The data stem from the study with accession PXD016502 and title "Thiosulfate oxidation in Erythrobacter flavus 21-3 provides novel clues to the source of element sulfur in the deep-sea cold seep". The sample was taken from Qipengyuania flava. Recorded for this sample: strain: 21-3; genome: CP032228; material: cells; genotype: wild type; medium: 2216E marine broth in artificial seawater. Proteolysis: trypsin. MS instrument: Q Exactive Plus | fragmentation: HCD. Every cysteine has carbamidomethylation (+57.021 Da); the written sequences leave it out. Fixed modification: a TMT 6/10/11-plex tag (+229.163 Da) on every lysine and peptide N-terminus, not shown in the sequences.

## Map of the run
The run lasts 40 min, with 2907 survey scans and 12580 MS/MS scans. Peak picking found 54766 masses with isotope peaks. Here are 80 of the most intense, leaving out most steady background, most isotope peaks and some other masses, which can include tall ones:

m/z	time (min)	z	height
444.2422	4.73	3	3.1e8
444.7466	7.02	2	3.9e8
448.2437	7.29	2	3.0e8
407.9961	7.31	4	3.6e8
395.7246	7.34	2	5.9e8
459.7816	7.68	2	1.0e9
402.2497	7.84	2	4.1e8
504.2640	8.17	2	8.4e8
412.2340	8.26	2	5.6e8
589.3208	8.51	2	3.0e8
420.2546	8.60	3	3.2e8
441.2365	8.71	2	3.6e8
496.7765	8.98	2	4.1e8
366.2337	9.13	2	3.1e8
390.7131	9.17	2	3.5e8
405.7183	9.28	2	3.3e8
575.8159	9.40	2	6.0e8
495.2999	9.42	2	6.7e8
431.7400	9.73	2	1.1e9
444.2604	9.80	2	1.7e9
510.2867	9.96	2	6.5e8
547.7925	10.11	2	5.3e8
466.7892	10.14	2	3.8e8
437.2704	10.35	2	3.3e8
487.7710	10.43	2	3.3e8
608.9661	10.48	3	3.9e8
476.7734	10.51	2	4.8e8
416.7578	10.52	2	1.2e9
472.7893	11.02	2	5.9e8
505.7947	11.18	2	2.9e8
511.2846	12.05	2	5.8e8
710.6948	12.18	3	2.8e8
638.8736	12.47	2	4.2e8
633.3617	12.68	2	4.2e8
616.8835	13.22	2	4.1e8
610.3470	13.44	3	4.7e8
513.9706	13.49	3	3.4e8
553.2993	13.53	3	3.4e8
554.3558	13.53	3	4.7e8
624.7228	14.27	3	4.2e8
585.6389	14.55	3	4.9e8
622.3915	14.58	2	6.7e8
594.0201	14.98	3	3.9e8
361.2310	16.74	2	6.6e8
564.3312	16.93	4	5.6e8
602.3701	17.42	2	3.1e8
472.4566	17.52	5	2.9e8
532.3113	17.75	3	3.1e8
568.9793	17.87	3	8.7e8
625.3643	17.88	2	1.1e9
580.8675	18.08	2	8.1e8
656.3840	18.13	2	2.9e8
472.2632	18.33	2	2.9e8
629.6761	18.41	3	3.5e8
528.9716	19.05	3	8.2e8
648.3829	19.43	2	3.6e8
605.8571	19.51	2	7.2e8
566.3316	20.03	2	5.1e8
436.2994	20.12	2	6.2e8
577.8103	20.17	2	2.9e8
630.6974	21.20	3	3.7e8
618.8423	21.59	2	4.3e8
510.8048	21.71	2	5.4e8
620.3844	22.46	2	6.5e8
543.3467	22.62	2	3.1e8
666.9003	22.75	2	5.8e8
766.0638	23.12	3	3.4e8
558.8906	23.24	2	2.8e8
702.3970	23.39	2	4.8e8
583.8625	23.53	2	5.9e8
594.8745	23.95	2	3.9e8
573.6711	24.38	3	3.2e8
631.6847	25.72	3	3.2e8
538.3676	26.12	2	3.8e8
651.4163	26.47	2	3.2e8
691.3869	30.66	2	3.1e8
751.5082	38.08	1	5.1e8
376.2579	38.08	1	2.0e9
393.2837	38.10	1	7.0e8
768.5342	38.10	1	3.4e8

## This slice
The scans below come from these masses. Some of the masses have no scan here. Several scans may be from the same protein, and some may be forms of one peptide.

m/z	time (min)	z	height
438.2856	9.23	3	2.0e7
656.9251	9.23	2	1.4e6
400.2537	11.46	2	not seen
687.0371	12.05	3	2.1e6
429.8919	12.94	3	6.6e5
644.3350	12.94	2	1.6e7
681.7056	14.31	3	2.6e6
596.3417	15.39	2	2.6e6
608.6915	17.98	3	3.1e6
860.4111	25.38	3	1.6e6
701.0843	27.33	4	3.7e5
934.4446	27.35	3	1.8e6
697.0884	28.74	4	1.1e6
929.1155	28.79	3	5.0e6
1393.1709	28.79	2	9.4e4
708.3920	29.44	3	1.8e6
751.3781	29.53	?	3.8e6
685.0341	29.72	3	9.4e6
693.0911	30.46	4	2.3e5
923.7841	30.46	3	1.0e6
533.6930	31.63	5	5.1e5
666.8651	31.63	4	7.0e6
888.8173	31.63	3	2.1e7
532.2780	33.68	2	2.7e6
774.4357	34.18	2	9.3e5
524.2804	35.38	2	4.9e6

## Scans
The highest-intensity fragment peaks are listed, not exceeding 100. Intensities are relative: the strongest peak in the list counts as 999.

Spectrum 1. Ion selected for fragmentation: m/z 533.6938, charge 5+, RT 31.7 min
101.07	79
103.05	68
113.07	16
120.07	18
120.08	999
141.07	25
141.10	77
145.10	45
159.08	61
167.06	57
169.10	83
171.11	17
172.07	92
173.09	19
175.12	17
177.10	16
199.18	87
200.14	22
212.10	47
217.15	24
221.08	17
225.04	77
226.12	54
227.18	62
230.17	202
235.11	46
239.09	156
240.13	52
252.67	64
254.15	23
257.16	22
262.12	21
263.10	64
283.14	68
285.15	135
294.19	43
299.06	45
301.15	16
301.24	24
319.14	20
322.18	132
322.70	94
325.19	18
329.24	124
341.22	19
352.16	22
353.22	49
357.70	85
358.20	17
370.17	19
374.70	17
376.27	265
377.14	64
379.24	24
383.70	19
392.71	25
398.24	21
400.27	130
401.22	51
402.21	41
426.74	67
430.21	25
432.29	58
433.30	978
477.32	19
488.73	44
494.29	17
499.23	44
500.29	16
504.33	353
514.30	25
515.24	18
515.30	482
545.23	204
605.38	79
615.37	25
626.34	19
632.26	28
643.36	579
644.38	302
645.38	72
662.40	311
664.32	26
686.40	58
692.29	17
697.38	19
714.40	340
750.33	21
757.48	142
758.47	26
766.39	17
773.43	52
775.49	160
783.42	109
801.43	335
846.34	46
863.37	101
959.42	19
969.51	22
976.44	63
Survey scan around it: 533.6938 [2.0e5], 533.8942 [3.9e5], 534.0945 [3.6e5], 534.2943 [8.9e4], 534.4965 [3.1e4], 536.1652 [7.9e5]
Marked peaks: imm(Q) (101.07); imm(F) (120.08); int AS-H2O (141.07); int PA-CO (141.10); int TA-CO (145.10); int AS (159.08); int PA (169.10); int LG (171.11); int GN (172.07); int TA (173.09); int LL-CO (199.18); y2++ (217.15); int PAG (226.12); int LL (227.18); intact tag (230.17); int FD-CO (235.11); y3++ (252.67); int GGF (262.12); int FD (263.10); int PAGG (283.14); int GNL (285.15); y4-H2O++ (294.19); a1+ (301.24); int FGN (319.14); y5-H2O++ (322.70); b1+ (329.24); int NLL (341.22); y1+ (376.27); int GGFD (377.14); y6-H2O++ (379.24); int GNLL (398.24); b2+ (400.27); int PAGGF (430.21); y2+ (433.30); y3+ (504.33); b3+ (515.30); int PAGGFD (545.23); y4+ (605.38); a4+ (615.37); b4-NH3+ (626.34); b4+ (643.36); y5-NH3+ (645.38); y5+ (662.40); a5+ (686.40); b5-NH3+ (697.38); b5+ (714.40); y6-H2O+ (757.48); a6+ (773.43); y6+ (775.49); b6-H2O+ (783.42); b6+ (801.43); b8+ (969.51)
Best hit: VADQASPAGGFDFGNLLLGTAGK
Confidence in the match: confident
Not ruled out: none in contention
Source protein: TonB-dependent receptor (D0Y83_12745, A0A5P6NFI0, Qipengyuania flava)

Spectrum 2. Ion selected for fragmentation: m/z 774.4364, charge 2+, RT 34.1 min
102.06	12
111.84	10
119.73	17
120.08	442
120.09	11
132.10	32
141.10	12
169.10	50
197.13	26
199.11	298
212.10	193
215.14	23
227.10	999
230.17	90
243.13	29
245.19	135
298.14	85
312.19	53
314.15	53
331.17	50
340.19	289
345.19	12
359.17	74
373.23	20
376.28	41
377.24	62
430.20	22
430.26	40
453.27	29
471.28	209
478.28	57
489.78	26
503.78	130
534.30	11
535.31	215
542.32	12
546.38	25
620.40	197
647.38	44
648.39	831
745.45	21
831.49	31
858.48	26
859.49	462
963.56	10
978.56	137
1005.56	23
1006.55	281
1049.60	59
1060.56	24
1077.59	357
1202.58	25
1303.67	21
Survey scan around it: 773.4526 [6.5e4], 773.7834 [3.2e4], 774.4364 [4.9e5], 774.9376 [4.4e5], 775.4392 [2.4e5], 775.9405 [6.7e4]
Marked peaks: no ion series assigned
Best hit: unidentified

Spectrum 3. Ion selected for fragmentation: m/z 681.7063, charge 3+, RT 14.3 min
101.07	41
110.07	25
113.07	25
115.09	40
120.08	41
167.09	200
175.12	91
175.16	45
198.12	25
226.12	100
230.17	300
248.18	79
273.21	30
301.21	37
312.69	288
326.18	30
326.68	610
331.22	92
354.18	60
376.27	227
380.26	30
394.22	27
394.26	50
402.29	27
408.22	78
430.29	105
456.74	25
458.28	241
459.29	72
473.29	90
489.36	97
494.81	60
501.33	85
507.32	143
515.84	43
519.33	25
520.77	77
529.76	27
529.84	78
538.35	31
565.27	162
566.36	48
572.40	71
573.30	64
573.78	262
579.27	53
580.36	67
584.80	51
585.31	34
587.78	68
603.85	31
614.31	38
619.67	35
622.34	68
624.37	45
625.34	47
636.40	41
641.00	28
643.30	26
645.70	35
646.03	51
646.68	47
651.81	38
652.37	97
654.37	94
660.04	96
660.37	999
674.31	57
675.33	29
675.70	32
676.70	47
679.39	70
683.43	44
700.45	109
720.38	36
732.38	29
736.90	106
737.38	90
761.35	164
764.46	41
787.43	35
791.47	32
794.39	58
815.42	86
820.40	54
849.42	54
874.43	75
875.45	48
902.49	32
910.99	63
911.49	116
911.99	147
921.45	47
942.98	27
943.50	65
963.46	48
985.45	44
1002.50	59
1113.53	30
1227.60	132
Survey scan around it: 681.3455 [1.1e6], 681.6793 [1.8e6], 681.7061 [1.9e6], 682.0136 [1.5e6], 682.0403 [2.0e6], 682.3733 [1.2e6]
Marked peaks: intact tag (230.17); a1+ (273.21); b1+ (301.21); y1+ (376.27); b3++ (394.26); b5++ (473.29); y2+ (507.32); b6++ (529.84); b7++ (580.36); y3+ (622.34); p-CH4SO+++ (660.37); p-H2O+++ (675.70); y4+ (737.38); y5-CH4SO+ (820.40); y6-CH4SO+ (921.45); y6+ (985.45)
Best hit: AKEGTLTM[Oxidation]DDMK
Confidence in the match: fairly confident
Not ruled out: none in contention
Source protein: Dihydrolipoyllysine-residue succinyltransferase component of 2-oxoglutarate dehydrogenase complex (D0Y83_12780, A0A5P6NDF8, Qipengyuania flava)

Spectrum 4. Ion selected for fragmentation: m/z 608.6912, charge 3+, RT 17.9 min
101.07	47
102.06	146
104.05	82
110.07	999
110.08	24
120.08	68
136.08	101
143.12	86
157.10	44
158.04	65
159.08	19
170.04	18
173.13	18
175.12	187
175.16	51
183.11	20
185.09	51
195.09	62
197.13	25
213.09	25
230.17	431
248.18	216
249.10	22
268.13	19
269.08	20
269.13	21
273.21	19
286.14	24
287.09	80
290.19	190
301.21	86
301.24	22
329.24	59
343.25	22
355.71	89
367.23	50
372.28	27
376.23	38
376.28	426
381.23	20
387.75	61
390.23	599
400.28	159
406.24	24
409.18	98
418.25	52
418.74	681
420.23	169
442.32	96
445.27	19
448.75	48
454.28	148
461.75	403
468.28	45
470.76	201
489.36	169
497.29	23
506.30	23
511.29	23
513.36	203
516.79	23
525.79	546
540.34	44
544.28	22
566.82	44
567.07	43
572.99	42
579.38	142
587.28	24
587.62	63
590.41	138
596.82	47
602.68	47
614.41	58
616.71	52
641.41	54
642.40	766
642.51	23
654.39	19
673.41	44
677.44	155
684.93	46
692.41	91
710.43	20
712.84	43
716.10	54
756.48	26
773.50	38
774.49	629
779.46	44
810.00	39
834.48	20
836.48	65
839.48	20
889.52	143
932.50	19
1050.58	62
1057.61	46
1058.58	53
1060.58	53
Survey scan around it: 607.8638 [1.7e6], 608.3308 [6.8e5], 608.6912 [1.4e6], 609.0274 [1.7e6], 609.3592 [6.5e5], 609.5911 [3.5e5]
Marked peaks: imm(E) (102.06); imm(H) (110.07); int GV (157.10); int PS (185.09); int HG (195.09); int DP (213.09); intact tag (230.17); int PST-H2O (268.13); a1+ (273.21); int PST (286.14); b1+ (301.21); a2+ (372.28); y1+ (376.28); b5-H2O++ (381.23); y5++ (387.75); b5++ (390.23); b2+ (400.28); int HGVD (409.18); b6++ (418.74); b7++ (468.28); y2+ (489.36); b3+ (513.36); b8-H2O++ (516.79); b8++ (525.79); y3+ (590.41); a4+ (614.41); b4+ (642.40); y4+ (677.44); y5-H2O+ (756.48); y5+ (774.49); b5+ (779.46); b6+ (836.48); y6+ (889.52); b8+ (1050.58)
Best hit: AVLEHGVDPSTIK
Confidence in the match: confident
Not ruled out: none in contention
Source protein: Dihydrolipoyllysine-residue succinyltransferase component of 2-oxoglutarate dehydrogenase complex (D0Y83_12780, A0A5P6NDF8, Qipengyuania flava)

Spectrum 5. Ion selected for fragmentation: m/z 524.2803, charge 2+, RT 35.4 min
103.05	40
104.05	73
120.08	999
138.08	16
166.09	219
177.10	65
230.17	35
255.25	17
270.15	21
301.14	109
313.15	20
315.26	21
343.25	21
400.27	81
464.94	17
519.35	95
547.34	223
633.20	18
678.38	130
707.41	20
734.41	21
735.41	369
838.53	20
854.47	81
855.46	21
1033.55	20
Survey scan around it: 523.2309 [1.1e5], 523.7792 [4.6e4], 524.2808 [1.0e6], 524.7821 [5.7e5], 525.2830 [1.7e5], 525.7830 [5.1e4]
Marked peaks: imm(M) (104.05); imm(F) (120.08); y1+ (166.09); intact tag (230.17); y2+ (313.15); a1+ (315.26); b1+ (343.25); b2+ (400.27); a3+ (519.35); b3+ (547.34); b4+ (678.38); a5+ (707.41); b5+ (735.41)
Best hit: LGFMGFF
Confidence in the match: confident
Not ruled out: none in contention
Source protein: Dihydrolipoyllysine-residue succinyltransferase component of 2-oxoglutarate dehydrogenase complex (D0Y83_12780, A0A5P6NDF8, Qipengyuania flava)

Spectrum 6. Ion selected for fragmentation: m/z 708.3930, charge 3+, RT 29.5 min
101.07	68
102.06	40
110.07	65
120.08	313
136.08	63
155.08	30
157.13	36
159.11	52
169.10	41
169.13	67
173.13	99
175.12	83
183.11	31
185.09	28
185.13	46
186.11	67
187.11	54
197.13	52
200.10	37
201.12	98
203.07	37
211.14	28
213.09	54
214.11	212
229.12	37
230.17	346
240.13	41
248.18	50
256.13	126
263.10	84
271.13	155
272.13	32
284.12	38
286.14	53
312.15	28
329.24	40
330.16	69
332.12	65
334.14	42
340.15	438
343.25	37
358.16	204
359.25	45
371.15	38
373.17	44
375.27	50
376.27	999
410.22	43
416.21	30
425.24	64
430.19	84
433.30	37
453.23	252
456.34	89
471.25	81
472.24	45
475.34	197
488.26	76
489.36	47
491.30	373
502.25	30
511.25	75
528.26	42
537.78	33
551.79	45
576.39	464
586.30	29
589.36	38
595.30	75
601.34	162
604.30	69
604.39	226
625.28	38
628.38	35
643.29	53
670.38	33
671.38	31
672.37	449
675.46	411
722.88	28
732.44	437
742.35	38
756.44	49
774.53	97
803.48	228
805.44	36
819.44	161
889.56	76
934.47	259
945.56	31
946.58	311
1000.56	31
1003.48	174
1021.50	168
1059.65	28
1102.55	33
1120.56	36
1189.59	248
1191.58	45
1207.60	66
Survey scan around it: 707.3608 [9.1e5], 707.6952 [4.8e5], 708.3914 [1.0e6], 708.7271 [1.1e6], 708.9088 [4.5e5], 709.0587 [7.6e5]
Marked peaks: imm(E) (102.06); imm(F) (120.08); int IA-CO (157.13); int SV-CO (159.11); int SV-H2O (169.10); int SI-CO (173.13); int SI-H2O (183.11); int IA (185.13); int SV (187.11); int AGA (200.10); int SI (201.12); int DS (203.07); int LD (229.12); intact tag (230.17); int FD (263.10); int AFD (334.14); y1-NH3+ (359.25); y1+ (376.27); b2+ (488.26); y2+ (491.30); b3+ (601.34); y3+ (604.39); b4+ (672.37); y5+ (732.44); y6+ (803.48); b5+ (819.44); b6+ (934.47); b7+ (1021.50); b8-H2O+ (1102.55); b8+ (1120.56); b9-H2O+ (1189.59); b9+ (1207.60)
Best hit: EEIAFDSVSIAGALDK
Confidence in the match: confident
Not ruled out: none in contention
Source protein: Uncharacterized protein (D0Y83_04800, A0A5P6N9P6, Qipengyuania flava)

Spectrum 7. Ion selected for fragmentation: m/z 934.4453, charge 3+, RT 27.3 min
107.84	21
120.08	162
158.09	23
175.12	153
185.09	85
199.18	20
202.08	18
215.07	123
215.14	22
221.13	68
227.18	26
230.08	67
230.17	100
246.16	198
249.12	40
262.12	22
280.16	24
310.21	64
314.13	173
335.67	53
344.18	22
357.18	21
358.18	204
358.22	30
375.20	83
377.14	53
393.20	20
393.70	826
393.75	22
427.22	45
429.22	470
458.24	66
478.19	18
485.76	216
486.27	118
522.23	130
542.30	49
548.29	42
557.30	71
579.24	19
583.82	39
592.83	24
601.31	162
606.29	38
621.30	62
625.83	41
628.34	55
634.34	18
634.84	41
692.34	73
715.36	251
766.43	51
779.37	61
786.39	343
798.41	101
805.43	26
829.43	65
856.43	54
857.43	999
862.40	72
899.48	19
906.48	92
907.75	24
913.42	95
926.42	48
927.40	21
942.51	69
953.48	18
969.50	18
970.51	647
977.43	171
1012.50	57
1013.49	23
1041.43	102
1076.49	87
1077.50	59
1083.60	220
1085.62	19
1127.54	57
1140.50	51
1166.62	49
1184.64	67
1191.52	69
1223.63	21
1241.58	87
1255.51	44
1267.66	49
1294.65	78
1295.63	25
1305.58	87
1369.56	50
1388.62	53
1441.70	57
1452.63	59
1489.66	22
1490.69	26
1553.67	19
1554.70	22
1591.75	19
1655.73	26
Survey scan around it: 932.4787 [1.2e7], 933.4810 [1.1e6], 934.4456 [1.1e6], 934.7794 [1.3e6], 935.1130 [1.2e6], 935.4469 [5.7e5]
Marked peaks: imm(F) (120.08); y1-NH3+ (158.09); y1+ (175.12); int LL-CO (199.18); int DN-CO (202.08); int LT (215.14); int TF-CO (221.13); int LL (227.18); int DN (230.08); intact tag (230.17); y2+ (246.16); int TF (249.12); int FN (262.12); y3-H2O+ (357.18); b2+ (358.22); y3+ (375.20); int FND (377.14); y4-CH4SO+ (458.24); int TFND (478.19); y4+ (522.23); y5-CH4SO+ (557.30); b4+ (601.31); y5+ (621.30); y6-CH4SO+ (628.34); y6+ (692.34); b5+ (715.36); y7+ (779.37); b6+ (786.39); a7+ (829.43); b7+ (857.43); y8-CH4SO+ (862.40); y8+ (926.42); b8-NH3+ (953.48); b8+ (970.51); y9-CH4SO+ (977.43); y9+ (1041.43); b9+ (1083.60); y10+ (1140.50); b10-H2O+ (1166.62); b10+ (1184.64); y11-CH4SO+ (1191.52); y11+ (1255.51); b11-H2O+ (1267.66); y12-CH4SO+ (1305.58); y12+ (1369.56)
Best hit: GAQDNAALLTTFNDVDM[Oxidation]SAVM[Oxidation]EAR
Confidence in the match: confident
Not ruled out: none in contention
Source protein: Dihydrolipoyllysine-residue succinyltransferase component of 2-oxoglutarate dehydrogenase complex (D0Y83_12780, A0A5P6NDF8, Qipengyuania flava)

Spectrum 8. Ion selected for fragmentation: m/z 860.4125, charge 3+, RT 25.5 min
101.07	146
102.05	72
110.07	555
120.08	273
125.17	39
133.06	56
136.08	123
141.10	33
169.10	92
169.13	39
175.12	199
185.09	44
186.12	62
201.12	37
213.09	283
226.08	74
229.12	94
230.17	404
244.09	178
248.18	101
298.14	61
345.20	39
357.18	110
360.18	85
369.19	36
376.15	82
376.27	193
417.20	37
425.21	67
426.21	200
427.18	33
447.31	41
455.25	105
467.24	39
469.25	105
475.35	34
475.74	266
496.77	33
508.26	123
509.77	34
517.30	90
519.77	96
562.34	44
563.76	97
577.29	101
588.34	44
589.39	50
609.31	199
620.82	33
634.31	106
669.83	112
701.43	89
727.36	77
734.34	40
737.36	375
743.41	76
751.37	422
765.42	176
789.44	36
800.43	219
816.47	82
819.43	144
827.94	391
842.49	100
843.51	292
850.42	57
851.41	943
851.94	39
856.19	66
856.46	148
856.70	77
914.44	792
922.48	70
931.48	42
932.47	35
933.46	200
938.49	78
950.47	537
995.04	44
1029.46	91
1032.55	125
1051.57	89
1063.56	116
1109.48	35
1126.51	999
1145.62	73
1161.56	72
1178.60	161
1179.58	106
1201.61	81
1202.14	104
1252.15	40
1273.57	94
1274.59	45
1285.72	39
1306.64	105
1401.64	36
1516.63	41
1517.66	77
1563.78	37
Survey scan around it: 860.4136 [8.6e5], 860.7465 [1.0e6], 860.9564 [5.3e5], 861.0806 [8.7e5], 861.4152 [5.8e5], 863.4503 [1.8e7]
Marked peaks: imm(Q) (101.07); imm(F) (120.08); imm(Y) (136.08); y1+ (175.12); int PD-CO (185.09); int ID-CO (201.12); int PD (213.09); int ID (229.12); intact tag (230.17); int DQ (244.09); b1+ (345.20); int IDQ (357.18); int PDY (376.15); y3+ (425.21); b2+ (508.26); y9++ (563.76); b3+ (609.31); y6-NH3+ (734.34); b4+ (737.36); y6+ (751.37); b5+ (851.41); y7+ (914.44); a6+ (922.48); b6-H2O+ (932.47); b6+ (950.47); y8+ (1029.46); b7+ (1063.56); y9-NH3+ (1109.48); y9+ (1126.51); b8-NH3+ (1161.56); b8+ (1178.60); y10+ (1273.57); b9+ (1306.64); y11+ (1401.64)
Best hit: DYTQNVIDQFPDYPTQSYR
Confidence in the match: confident
Not ruled out: none in contention
Source protein: Deoxyribodipyrimidine photo-lyase (D0Y83_11770, A0A5P6ND18, Qipengyuania flava)

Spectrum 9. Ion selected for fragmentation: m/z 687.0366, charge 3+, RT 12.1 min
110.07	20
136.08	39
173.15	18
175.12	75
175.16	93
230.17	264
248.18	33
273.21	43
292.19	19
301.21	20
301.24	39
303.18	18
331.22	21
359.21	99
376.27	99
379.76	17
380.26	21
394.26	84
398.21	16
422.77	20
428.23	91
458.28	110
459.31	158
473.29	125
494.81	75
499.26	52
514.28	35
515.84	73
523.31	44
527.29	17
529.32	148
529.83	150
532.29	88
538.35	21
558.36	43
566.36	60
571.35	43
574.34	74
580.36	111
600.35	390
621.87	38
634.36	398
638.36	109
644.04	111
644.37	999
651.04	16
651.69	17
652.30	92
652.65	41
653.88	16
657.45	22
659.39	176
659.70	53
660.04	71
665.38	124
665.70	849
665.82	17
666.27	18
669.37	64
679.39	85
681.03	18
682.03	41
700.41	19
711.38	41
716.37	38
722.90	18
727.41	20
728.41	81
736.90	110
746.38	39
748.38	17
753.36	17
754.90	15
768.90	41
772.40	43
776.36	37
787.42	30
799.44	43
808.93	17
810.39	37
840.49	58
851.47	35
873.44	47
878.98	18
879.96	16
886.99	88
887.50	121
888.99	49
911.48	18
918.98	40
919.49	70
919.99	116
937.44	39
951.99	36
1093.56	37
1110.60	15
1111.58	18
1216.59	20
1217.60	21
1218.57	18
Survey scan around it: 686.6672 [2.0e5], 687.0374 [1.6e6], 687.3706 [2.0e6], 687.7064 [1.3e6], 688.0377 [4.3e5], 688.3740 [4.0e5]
Compared with scan 3, this peptide measures about 15.99 Da heavier. Recurring here: that scan's b1+, b3++, b5++, b6++, b7++ and y1+. Shifted by that mass: that scan's y2+ to 523.31.
Marked peaks: intact tag (230.17); a1+ (273.21); b1+ (301.21); y1+ (376.27); b3++ (394.26); b4++ (422.77); y2-CH4SO+ (459.31); b5++ (473.29); y2+ (523.31); b6++ (529.83); b7-H2O++ (571.35); y3-CH4SO+ (574.34); b7++ (580.36); b8++ (653.88); p-CH4SO+++ (665.70); p-H2O+++ (681.03); b9++ (711.38); y4+ (753.36); b10++ (768.90); y11++ (879.96)
Best hit: AKEGTLTM[Oxidation]DDM[Oxidation]K
Confidence in the match: fairly confident
Not ruled out: none in contention
Source protein: Dihydrolipoyllysine-residue succinyltransferase component of 2-oxoglutarate dehydrogenase complex (D0Y83_12780, A0A5P6NDF8, Qipengyuania flava)

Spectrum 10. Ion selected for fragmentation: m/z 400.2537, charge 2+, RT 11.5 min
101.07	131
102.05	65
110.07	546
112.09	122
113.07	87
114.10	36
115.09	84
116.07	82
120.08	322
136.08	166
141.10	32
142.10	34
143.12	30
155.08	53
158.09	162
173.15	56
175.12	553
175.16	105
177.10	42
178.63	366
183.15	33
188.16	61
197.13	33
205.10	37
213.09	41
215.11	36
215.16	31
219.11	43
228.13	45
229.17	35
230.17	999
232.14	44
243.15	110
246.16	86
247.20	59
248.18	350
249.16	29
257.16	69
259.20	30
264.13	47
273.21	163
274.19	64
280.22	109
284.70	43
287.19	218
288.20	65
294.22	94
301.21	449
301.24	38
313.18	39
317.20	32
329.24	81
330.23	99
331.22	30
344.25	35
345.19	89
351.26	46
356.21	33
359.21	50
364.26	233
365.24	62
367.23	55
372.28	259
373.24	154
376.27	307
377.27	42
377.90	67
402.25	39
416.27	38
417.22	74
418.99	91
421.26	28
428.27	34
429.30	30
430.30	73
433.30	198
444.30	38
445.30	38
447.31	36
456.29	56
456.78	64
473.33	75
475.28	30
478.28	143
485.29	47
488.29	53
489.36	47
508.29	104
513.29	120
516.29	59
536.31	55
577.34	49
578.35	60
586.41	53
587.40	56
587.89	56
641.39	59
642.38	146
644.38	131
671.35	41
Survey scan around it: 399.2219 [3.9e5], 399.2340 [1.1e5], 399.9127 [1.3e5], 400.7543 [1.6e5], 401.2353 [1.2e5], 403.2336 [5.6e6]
Marked peaks: no ion series assigned
Best hit: unassigned

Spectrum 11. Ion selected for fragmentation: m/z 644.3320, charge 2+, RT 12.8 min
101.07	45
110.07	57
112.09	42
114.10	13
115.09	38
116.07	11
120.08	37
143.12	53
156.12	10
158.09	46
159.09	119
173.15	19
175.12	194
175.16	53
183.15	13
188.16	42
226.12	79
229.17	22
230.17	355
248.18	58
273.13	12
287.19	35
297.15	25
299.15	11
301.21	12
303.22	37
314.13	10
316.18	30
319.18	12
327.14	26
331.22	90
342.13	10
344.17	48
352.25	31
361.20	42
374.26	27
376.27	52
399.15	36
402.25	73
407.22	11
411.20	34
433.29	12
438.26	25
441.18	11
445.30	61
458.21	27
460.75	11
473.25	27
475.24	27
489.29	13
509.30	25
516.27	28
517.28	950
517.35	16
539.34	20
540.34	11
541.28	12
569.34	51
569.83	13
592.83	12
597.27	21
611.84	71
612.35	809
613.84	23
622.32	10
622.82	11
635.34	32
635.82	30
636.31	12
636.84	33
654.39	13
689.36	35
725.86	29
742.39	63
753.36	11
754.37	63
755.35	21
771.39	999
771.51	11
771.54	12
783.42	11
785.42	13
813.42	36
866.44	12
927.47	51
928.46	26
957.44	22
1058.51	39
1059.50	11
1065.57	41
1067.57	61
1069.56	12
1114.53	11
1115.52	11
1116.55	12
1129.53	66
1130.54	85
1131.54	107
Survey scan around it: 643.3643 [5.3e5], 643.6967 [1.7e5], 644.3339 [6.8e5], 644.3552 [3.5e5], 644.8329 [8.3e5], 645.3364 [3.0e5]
Marked peaks: imm(Q) (101.07); imm(R-NH3) (112.09); y1-NH3+ (158.09); imm(W) (159.09); y1+ (175.12); int PQ (226.12); intact tag (230.17); int PQA (297.15); a1+ (303.22); b1+ (331.22); y2-NH3+ (344.17); y2+ (361.20); a2+ (374.26); b2+ (402.25); int PQAN (411.20); y3-NH3+ (458.21); y3+ (475.24); a3+ (489.29); b3+ (517.28); int PQANW (597.27); p-NH3++ (635.82); b5+ (742.39); y6-NH3+ (754.37); y6+ (771.39); b6+ (813.42); b7+ (927.47); y8+ (957.44)
Best hit: TADPQANWR
Confidence in the match: confident
Not ruled out: none in contention
Source protein: Glycosyl transferase family 1 (EKJ_23150, A0A3T1CKS9, Qipengyuania flava)

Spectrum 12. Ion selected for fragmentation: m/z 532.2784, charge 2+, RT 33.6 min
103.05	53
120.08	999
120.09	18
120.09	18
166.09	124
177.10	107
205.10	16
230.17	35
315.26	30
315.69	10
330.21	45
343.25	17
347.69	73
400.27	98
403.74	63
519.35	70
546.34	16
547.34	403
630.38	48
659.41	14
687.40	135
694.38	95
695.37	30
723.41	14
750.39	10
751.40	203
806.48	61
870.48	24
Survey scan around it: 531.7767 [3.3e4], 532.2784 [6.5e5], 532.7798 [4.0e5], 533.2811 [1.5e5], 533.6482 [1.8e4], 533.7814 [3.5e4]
Against scan 5, this peptide measures about 16.00 Da heavier. Shared peaks include scan 5's b1+, b2+, b3+ and y1+. Shifted by that mass: scan 5's b4+ to 694.38, b5+ to 751.40.
Marked peaks: imm(F) (120.08); y1+ (166.09); int GF-CO (177.10); int GF (205.10); intact tag (230.17); a1+ (315.26); b1+ (343.25); b2+ (400.27); a3+ (519.35); b3+ (547.34); b4-CH4SO+ (630.38); b5-CH4SO+ (687.40); b4+ (694.38); a5+ (723.41); b5+ (751.40)
Best hit: LGFM[Oxidation]GFF
Confidence in the match: confident
Not ruled out: none in contention
Source protein: Dihydrolipoyllysine-residue succinyltransferase component of 2-oxoglutarate dehydrogenase complex (D0Y83_12780, A0A5P6NDF8, Qipengyuania flava)

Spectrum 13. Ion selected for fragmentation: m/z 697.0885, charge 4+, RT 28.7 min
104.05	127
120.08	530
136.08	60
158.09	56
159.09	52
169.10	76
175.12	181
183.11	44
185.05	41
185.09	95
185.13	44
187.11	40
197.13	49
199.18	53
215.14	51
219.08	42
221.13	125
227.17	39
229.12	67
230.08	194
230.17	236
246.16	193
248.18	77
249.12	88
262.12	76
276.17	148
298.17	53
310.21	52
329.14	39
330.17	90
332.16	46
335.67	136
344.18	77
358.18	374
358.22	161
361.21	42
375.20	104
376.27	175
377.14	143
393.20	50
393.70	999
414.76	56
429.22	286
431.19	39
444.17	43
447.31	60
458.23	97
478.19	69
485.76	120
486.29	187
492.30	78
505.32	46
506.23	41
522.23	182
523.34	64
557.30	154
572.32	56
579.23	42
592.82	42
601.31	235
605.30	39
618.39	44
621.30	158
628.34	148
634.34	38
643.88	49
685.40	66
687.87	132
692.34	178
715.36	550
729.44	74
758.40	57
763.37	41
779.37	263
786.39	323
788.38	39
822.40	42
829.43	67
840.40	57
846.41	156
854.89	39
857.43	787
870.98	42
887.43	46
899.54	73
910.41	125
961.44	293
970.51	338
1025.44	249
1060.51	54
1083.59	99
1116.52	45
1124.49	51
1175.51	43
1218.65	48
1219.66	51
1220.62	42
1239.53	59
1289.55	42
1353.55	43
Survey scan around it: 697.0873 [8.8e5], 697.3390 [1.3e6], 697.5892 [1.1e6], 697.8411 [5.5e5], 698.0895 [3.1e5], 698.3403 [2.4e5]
Relative to scan 7, this peptide measures about 15.99 Da lighter. The peaks in common include scan 7's b9+, y1+, y2+, y3+, y4+, y5+, y6+ and y7+. Shifted by that mass: scan 7's y9+ to 1025.44, y11+ to 1239.53.
Marked peaks: imm(M) (104.05); imm(F) (120.08); y1-NH3+ (158.09); y1+ (175.12); int AL (185.13); int LT-H2O (197.13); int LL-CO (199.18); int LT (215.14); int MS (219.08); int TF-CO (221.13); int LL (227.17); int DN (230.08); intact tag (230.17); y2+ (246.16); int TF (249.12); int FN (262.12); int NDV (329.14); b2+ (358.22); y3+ (375.20); int FND (377.14); int NDVD (444.17); int TFND (478.19); b3+ (486.29); y4+ (522.23); y5-CH4SO+ (557.30); b4+ (601.31); y5+ (621.30); y6-CH4SO+ (628.34); y6+ (692.34); b5+ (715.36); y7+ (779.37); b6+ (786.39); a7+ (829.43); b7-NH3+ (840.40); y8-CH4SO+ (846.41); b7+ (857.43); y8+ (910.41); y9-CH4SO+ (961.44); b8+ (970.51); y9+ (1025.44); y10-CH4SO+ (1060.51); b9+ (1083.59); y11+ (1239.53)
Best hit: GAQDNAALLTTFNDVDMSAVM[Oxidation]EAR
Confidence in the match: confident
Not ruled out: none in contention
Source protein: Dihydrolipoyllysine-residue succinyltransferase component of 2-oxoglutarate dehydrogenase complex (D0Y83_12780, A0A5P6NDF8, Qipengyuania flava)

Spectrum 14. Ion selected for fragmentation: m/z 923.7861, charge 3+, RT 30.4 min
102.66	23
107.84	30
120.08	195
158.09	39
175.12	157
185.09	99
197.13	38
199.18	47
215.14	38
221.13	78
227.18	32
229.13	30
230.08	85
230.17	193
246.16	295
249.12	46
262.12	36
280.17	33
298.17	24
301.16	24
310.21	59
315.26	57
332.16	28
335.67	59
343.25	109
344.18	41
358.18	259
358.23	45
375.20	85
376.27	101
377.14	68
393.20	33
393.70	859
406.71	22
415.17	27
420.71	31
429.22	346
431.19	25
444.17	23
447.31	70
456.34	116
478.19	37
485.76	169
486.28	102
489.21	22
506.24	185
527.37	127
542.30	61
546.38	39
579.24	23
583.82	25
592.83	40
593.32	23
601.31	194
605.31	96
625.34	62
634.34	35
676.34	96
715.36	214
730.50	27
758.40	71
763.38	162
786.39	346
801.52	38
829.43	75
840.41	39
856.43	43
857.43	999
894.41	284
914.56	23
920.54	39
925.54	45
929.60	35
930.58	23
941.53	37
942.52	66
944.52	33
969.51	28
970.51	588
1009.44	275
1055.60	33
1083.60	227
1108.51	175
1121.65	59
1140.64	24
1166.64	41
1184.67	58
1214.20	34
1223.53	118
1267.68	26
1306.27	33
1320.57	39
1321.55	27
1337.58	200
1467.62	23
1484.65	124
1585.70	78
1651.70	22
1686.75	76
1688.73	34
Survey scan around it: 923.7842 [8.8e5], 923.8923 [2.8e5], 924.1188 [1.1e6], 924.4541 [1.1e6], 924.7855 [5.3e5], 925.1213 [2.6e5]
Compared with scan 13, this peptide measures about 15.99 Da lighter. Shared peaks include that scan's b5+, b6+, b7+, b8+, b9+, y1+, y2+ and y3+. Moved by the same mass: that scan's y4+ to 506.24, y5+ to 605.31, y6+ to 676.34, y7+ to 763.38, y8+ to 894.41.
Marked peaks: imm(F) (120.08); y1-NH3+ (158.09); y1+ (175.12); int LT-H2O (197.13); int LL-CO (199.18); int LT (215.14); int TF-CO (221.13); int LL (227.18); y2-NH3+ (229.13); int DN (230.08); intact tag (230.17); y2+ (246.16); int TF (249.12); int FN (262.12); b2+ (358.23); y3+ (375.20); int FND (377.14); int NDVD (444.17); int TFND (478.19); b3+ (486.28); y4-NH3+ (489.21); y4+ (506.24); b4+ (601.31); y5+ (605.31); y6+ (676.34); b5+ (715.36); a6+ (758.40); y7+ (763.38); b6+ (786.39); a7+ (829.43); b7-NH3+ (840.41); b7+ (857.43); y8+ (894.41); a8+ (942.52); b8+ (970.51); y9+ (1009.44); a9+ (1055.60); b9+ (1083.60); y10+ (1108.51); b10-H2O+ (1166.64); y11+ (1223.53); b11-H2O+ (1267.68); y12+ (1337.58); y13-NH3+ (1467.62); y13+ (1484.65); y14+ (1585.70); y15+ (1686.75)
Best hit: GAQDNAALLTTFNDVDMSAVMEAR
Confidence in the match: confident
Not ruled out: none in contention
Source protein: Dihydrolipoyllysine-residue succinyltransferase component of 2-oxoglutarate dehydrogenase complex (D0Y83_12780, A0A5P6NDF8, Qipengyuania flava)

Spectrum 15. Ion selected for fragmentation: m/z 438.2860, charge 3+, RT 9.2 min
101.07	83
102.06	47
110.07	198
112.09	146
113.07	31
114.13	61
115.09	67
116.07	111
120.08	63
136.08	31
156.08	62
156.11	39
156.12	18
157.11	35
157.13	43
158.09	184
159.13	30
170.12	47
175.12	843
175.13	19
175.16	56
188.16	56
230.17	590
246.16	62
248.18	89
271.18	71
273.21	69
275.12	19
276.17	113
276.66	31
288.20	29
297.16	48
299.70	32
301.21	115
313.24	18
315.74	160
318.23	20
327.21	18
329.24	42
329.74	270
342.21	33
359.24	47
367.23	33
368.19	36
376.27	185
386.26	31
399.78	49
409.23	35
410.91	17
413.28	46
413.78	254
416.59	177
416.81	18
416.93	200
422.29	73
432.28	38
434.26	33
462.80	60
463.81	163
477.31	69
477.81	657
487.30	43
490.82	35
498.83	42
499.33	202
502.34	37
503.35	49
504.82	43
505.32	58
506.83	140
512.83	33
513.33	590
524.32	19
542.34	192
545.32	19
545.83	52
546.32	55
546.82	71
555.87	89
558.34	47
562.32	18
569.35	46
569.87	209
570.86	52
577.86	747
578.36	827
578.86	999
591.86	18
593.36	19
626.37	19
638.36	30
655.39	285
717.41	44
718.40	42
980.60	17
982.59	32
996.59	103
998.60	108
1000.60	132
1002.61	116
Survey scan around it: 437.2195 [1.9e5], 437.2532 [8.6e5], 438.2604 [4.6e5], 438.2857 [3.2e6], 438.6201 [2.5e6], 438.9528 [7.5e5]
Marked peaks: imm(Q) (101.07); imm(R-NH3) (112.09); y1-H2O+ (157.11); y1-NH3+ (158.09); y1+ (175.12); intact tag (230.17); y2-NH3+ (271.18); a1+ (273.21); y2+ (288.20); int PAQ (297.16); b1+ (301.21); b2++ (329.74); y3-NH3+ (342.21); y3+ (359.24); int PAQA (368.19); b4++ (413.78); p-H2O+++ (432.28); b5++ (477.81); b6-NH3++ (504.82); y7++ (506.83); b6++ (513.33); b7++ (569.87); y6-NH3+ (638.36); y6+ (655.39)
Best hit: AKPAQALR
Confidence in the match: confident
Not ruled out: none in contention
Source protein: Glycosyl transferase family 1 (EKJ_23150, A0A3T1CKS9, Qipengyuania flava)

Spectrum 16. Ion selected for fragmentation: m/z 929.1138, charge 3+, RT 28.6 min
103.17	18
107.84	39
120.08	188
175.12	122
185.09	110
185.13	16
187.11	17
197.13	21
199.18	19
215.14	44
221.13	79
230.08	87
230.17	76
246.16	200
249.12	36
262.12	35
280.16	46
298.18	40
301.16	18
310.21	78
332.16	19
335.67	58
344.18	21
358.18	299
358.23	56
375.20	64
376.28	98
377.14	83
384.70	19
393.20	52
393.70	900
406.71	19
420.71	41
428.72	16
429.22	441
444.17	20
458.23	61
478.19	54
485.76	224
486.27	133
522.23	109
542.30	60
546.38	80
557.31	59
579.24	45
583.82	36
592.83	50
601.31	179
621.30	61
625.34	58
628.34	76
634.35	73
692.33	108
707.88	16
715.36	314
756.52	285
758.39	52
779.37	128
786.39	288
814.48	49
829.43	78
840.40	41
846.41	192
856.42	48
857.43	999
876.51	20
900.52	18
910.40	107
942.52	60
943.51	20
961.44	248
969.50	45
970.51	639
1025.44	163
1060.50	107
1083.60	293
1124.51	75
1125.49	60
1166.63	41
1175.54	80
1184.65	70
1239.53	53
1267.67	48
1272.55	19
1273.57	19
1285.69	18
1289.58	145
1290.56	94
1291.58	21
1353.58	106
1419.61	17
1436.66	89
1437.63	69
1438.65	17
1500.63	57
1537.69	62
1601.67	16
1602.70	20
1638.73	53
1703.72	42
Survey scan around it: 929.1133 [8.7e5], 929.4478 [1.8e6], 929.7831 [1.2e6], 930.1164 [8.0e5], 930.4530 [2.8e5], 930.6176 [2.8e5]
The same neutral mass as scan 13, in a different charge state and at about the same time. The peaks in common include that scan's y3+, y4+, y5+, y6+, y7+, y8+, y9+ and y11+.
Marked peaks: imm(F) (120.08); y1+ (175.12); int AL (185.13); int LT-H2O (197.13); int LT (215.14); int TF-CO (221.13); int DN (230.08); intact tag (230.17); y2+ (246.16); int TF (249.12); int FN (262.12); b2+ (358.23); y3+ (375.20); int FND (377.14); int NDVD (444.17); y4-CH4SO+ (458.23); int TFND (478.19); y4+ (522.23); y5-CH4SO+ (557.31); b4+ (601.31); y5+ (621.30); y6-CH4SO+ (628.34); y6+ (692.33); b5+ (715.36); a6+ (758.39); y7+ (779.37); b6+ (786.39); a7+ (829.43); b7-NH3+ (840.40); y8-CH4SO+ (846.41); b7+ (857.43); y8+ (910.40); a8+ (942.52); y9-CH4SO+ (961.44); b8+ (970.51); y9+ (1025.44); y10-CH4SO+ (1060.50); b9+ (1083.60); y10+ (1124.51); b10-H2O+ (1166.63); y11-CH4SO+ (1175.54); b10+ (1184.65); y11+ (1239.53); b11+ (1285.69); y12-CH4SO+ (1289.58); y12+ (1353.58); y14-CH4SO+ (1537.69)
Best hit: GAQDNAALLTTFNDVDMSAVM[Oxidation]EAR
Confidence in the match: confident
Not ruled out: none in contention
Source protein: Dihydrolipoyllysine-residue succinyltransferase component of 2-oxoglutarate dehydrogenase complex (D0Y83_12780, A0A5P6NDF8, Qipengyuania flava)

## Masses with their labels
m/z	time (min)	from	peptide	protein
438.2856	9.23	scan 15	AKPAQALR	Glycosyl transferase family 1 (A0A3T1CKS9)
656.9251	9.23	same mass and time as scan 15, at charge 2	AKPAQALR	Glycosyl transferase family 1 (A0A3T1CKS9)
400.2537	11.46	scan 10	not assigned	-
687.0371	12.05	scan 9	AKEGTLTM[Oxidation]DDM[Oxidation]K	Dihydrolipoyllysine-residue succinyltransferase component of 2-oxoglutarate dehydrogenase complex (A0A5P6NDF8)
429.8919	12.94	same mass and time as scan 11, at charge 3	TADPQANWR	Glycosyl transferase family 1 (A0A3T1CKS9)
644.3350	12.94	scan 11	TADPQANWR	Glycosyl transferase family 1 (A0A3T1CKS9)
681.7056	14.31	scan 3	AKEGTLTM[Oxidation]DDMK	Dihydrolipoyllysine-residue succinyltransferase component of 2-oxoglutarate dehydrogenase complex (A0A5P6NDF8)
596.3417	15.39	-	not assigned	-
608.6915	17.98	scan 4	AVLEHGVDPSTIK	Dihydrolipoyllysine-residue succinyltransferase component of 2-oxoglutarate dehydrogenase complex (A0A5P6NDF8)
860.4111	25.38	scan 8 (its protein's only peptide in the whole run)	DYTQNVIDQFPDYPTQSYR	Deoxyribodipyrimidine photo-lyase (A0A5P6ND18) (rests on one peptide)
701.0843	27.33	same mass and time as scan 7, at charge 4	GAQDNAALLTTFNDVDM[Oxidation]SAVM[Oxidation]EAR	Dihydrolipoyllysine-residue succinyltransferase component of 2-oxoglutarate dehydrogenase complex (A0A5P6NDF8)
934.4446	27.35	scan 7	GAQDNAALLTTFNDVDM[Oxidation]SAVM[Oxidation]EAR	Dihydrolipoyllysine-residue succinyltransferase component of 2-oxoglutarate dehydrogenase complex (A0A5P6NDF8)
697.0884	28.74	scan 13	GAQDNAALLTTFNDVDMSAVM[Oxidation]EAR	Dihydrolipoyllysine-residue succinyltransferase component of 2-oxoglutarate dehydrogenase complex (A0A5P6NDF8)
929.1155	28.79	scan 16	GAQDNAALLTTFNDVDMSAVM[Oxidation]EAR	Dihydrolipoyllysine-residue succinyltransferase component of 2-oxoglutarate dehydrogenase complex (A0A5P6NDF8)
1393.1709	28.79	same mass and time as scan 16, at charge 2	GAQDNAALLTTFNDVDMSAVM[Oxidation]EAR	Dihydrolipoyllysine-residue succinyltransferase component of 2-oxoglutarate dehydrogenase complex (A0A5P6NDF8)
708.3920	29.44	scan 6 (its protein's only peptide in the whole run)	EEIAFDSVSIAGALDK	Uncharacterized protein (A0A5P6N9P6) (rests on one peptide)
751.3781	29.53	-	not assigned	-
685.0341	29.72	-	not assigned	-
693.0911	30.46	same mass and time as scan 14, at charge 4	GAQDNAALLTTFNDVDMSAVMEAR	Dihydrolipoyllysine-residue succinyltransferase component of 2-oxoglutarate dehydrogenase complex (A0A5P6NDF8)
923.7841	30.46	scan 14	GAQDNAALLTTFNDVDMSAVMEAR	Dihydrolipoyllysine-residue succinyltransferase component of 2-oxoglutarate dehydrogenase complex (A0A5P6NDF8)
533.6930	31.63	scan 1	VADQASPAGGFDFGNLLLGTAGK	TonB-dependent receptor (A0A5P6NFI0)
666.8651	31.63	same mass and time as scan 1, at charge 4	VADQASPAGGFDFGNLLLGTAGK	TonB-dependent receptor (A0A5P6NFI0)
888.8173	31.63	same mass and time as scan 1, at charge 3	VADQASPAGGFDFGNLLLGTAGK	TonB-dependent receptor (A0A5P6NFI0)
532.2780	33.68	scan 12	LGFM[Oxidation]GFF	Dihydrolipoyllysine-residue succinyltransferase component of 2-oxoglutarate dehydrogenase complex (A0A5P6NDF8)
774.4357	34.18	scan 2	not assigned	-
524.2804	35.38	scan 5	LGFMGFF	Dihydrolipoyllysine-residue succinyltransferase component of 2-oxoglutarate dehydrogenase complex (A0A5P6NDF8)

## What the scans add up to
- Scans 3, 4, 5, 7, 9, 12, 13, 14 and 16: 4 peptides of Dihydrolipoyllysine-residue succinyltransferase component of 2-oxoglutarate dehydrogenase complex (D0Y83_12780, A0A5P6NDF8, Qipengyuania flava). These scans cover residues 126-138, 199-222, 237-243 and 311-322 of its 410 residues.
- Scans 11 and 15: 2 peptides of Glycosyl transferase family 1 (EKJ_23150, A0A3T1CKS9, Qipengyuania flava). These scans cover residues 525-533 and 826-833 of its 835 residues.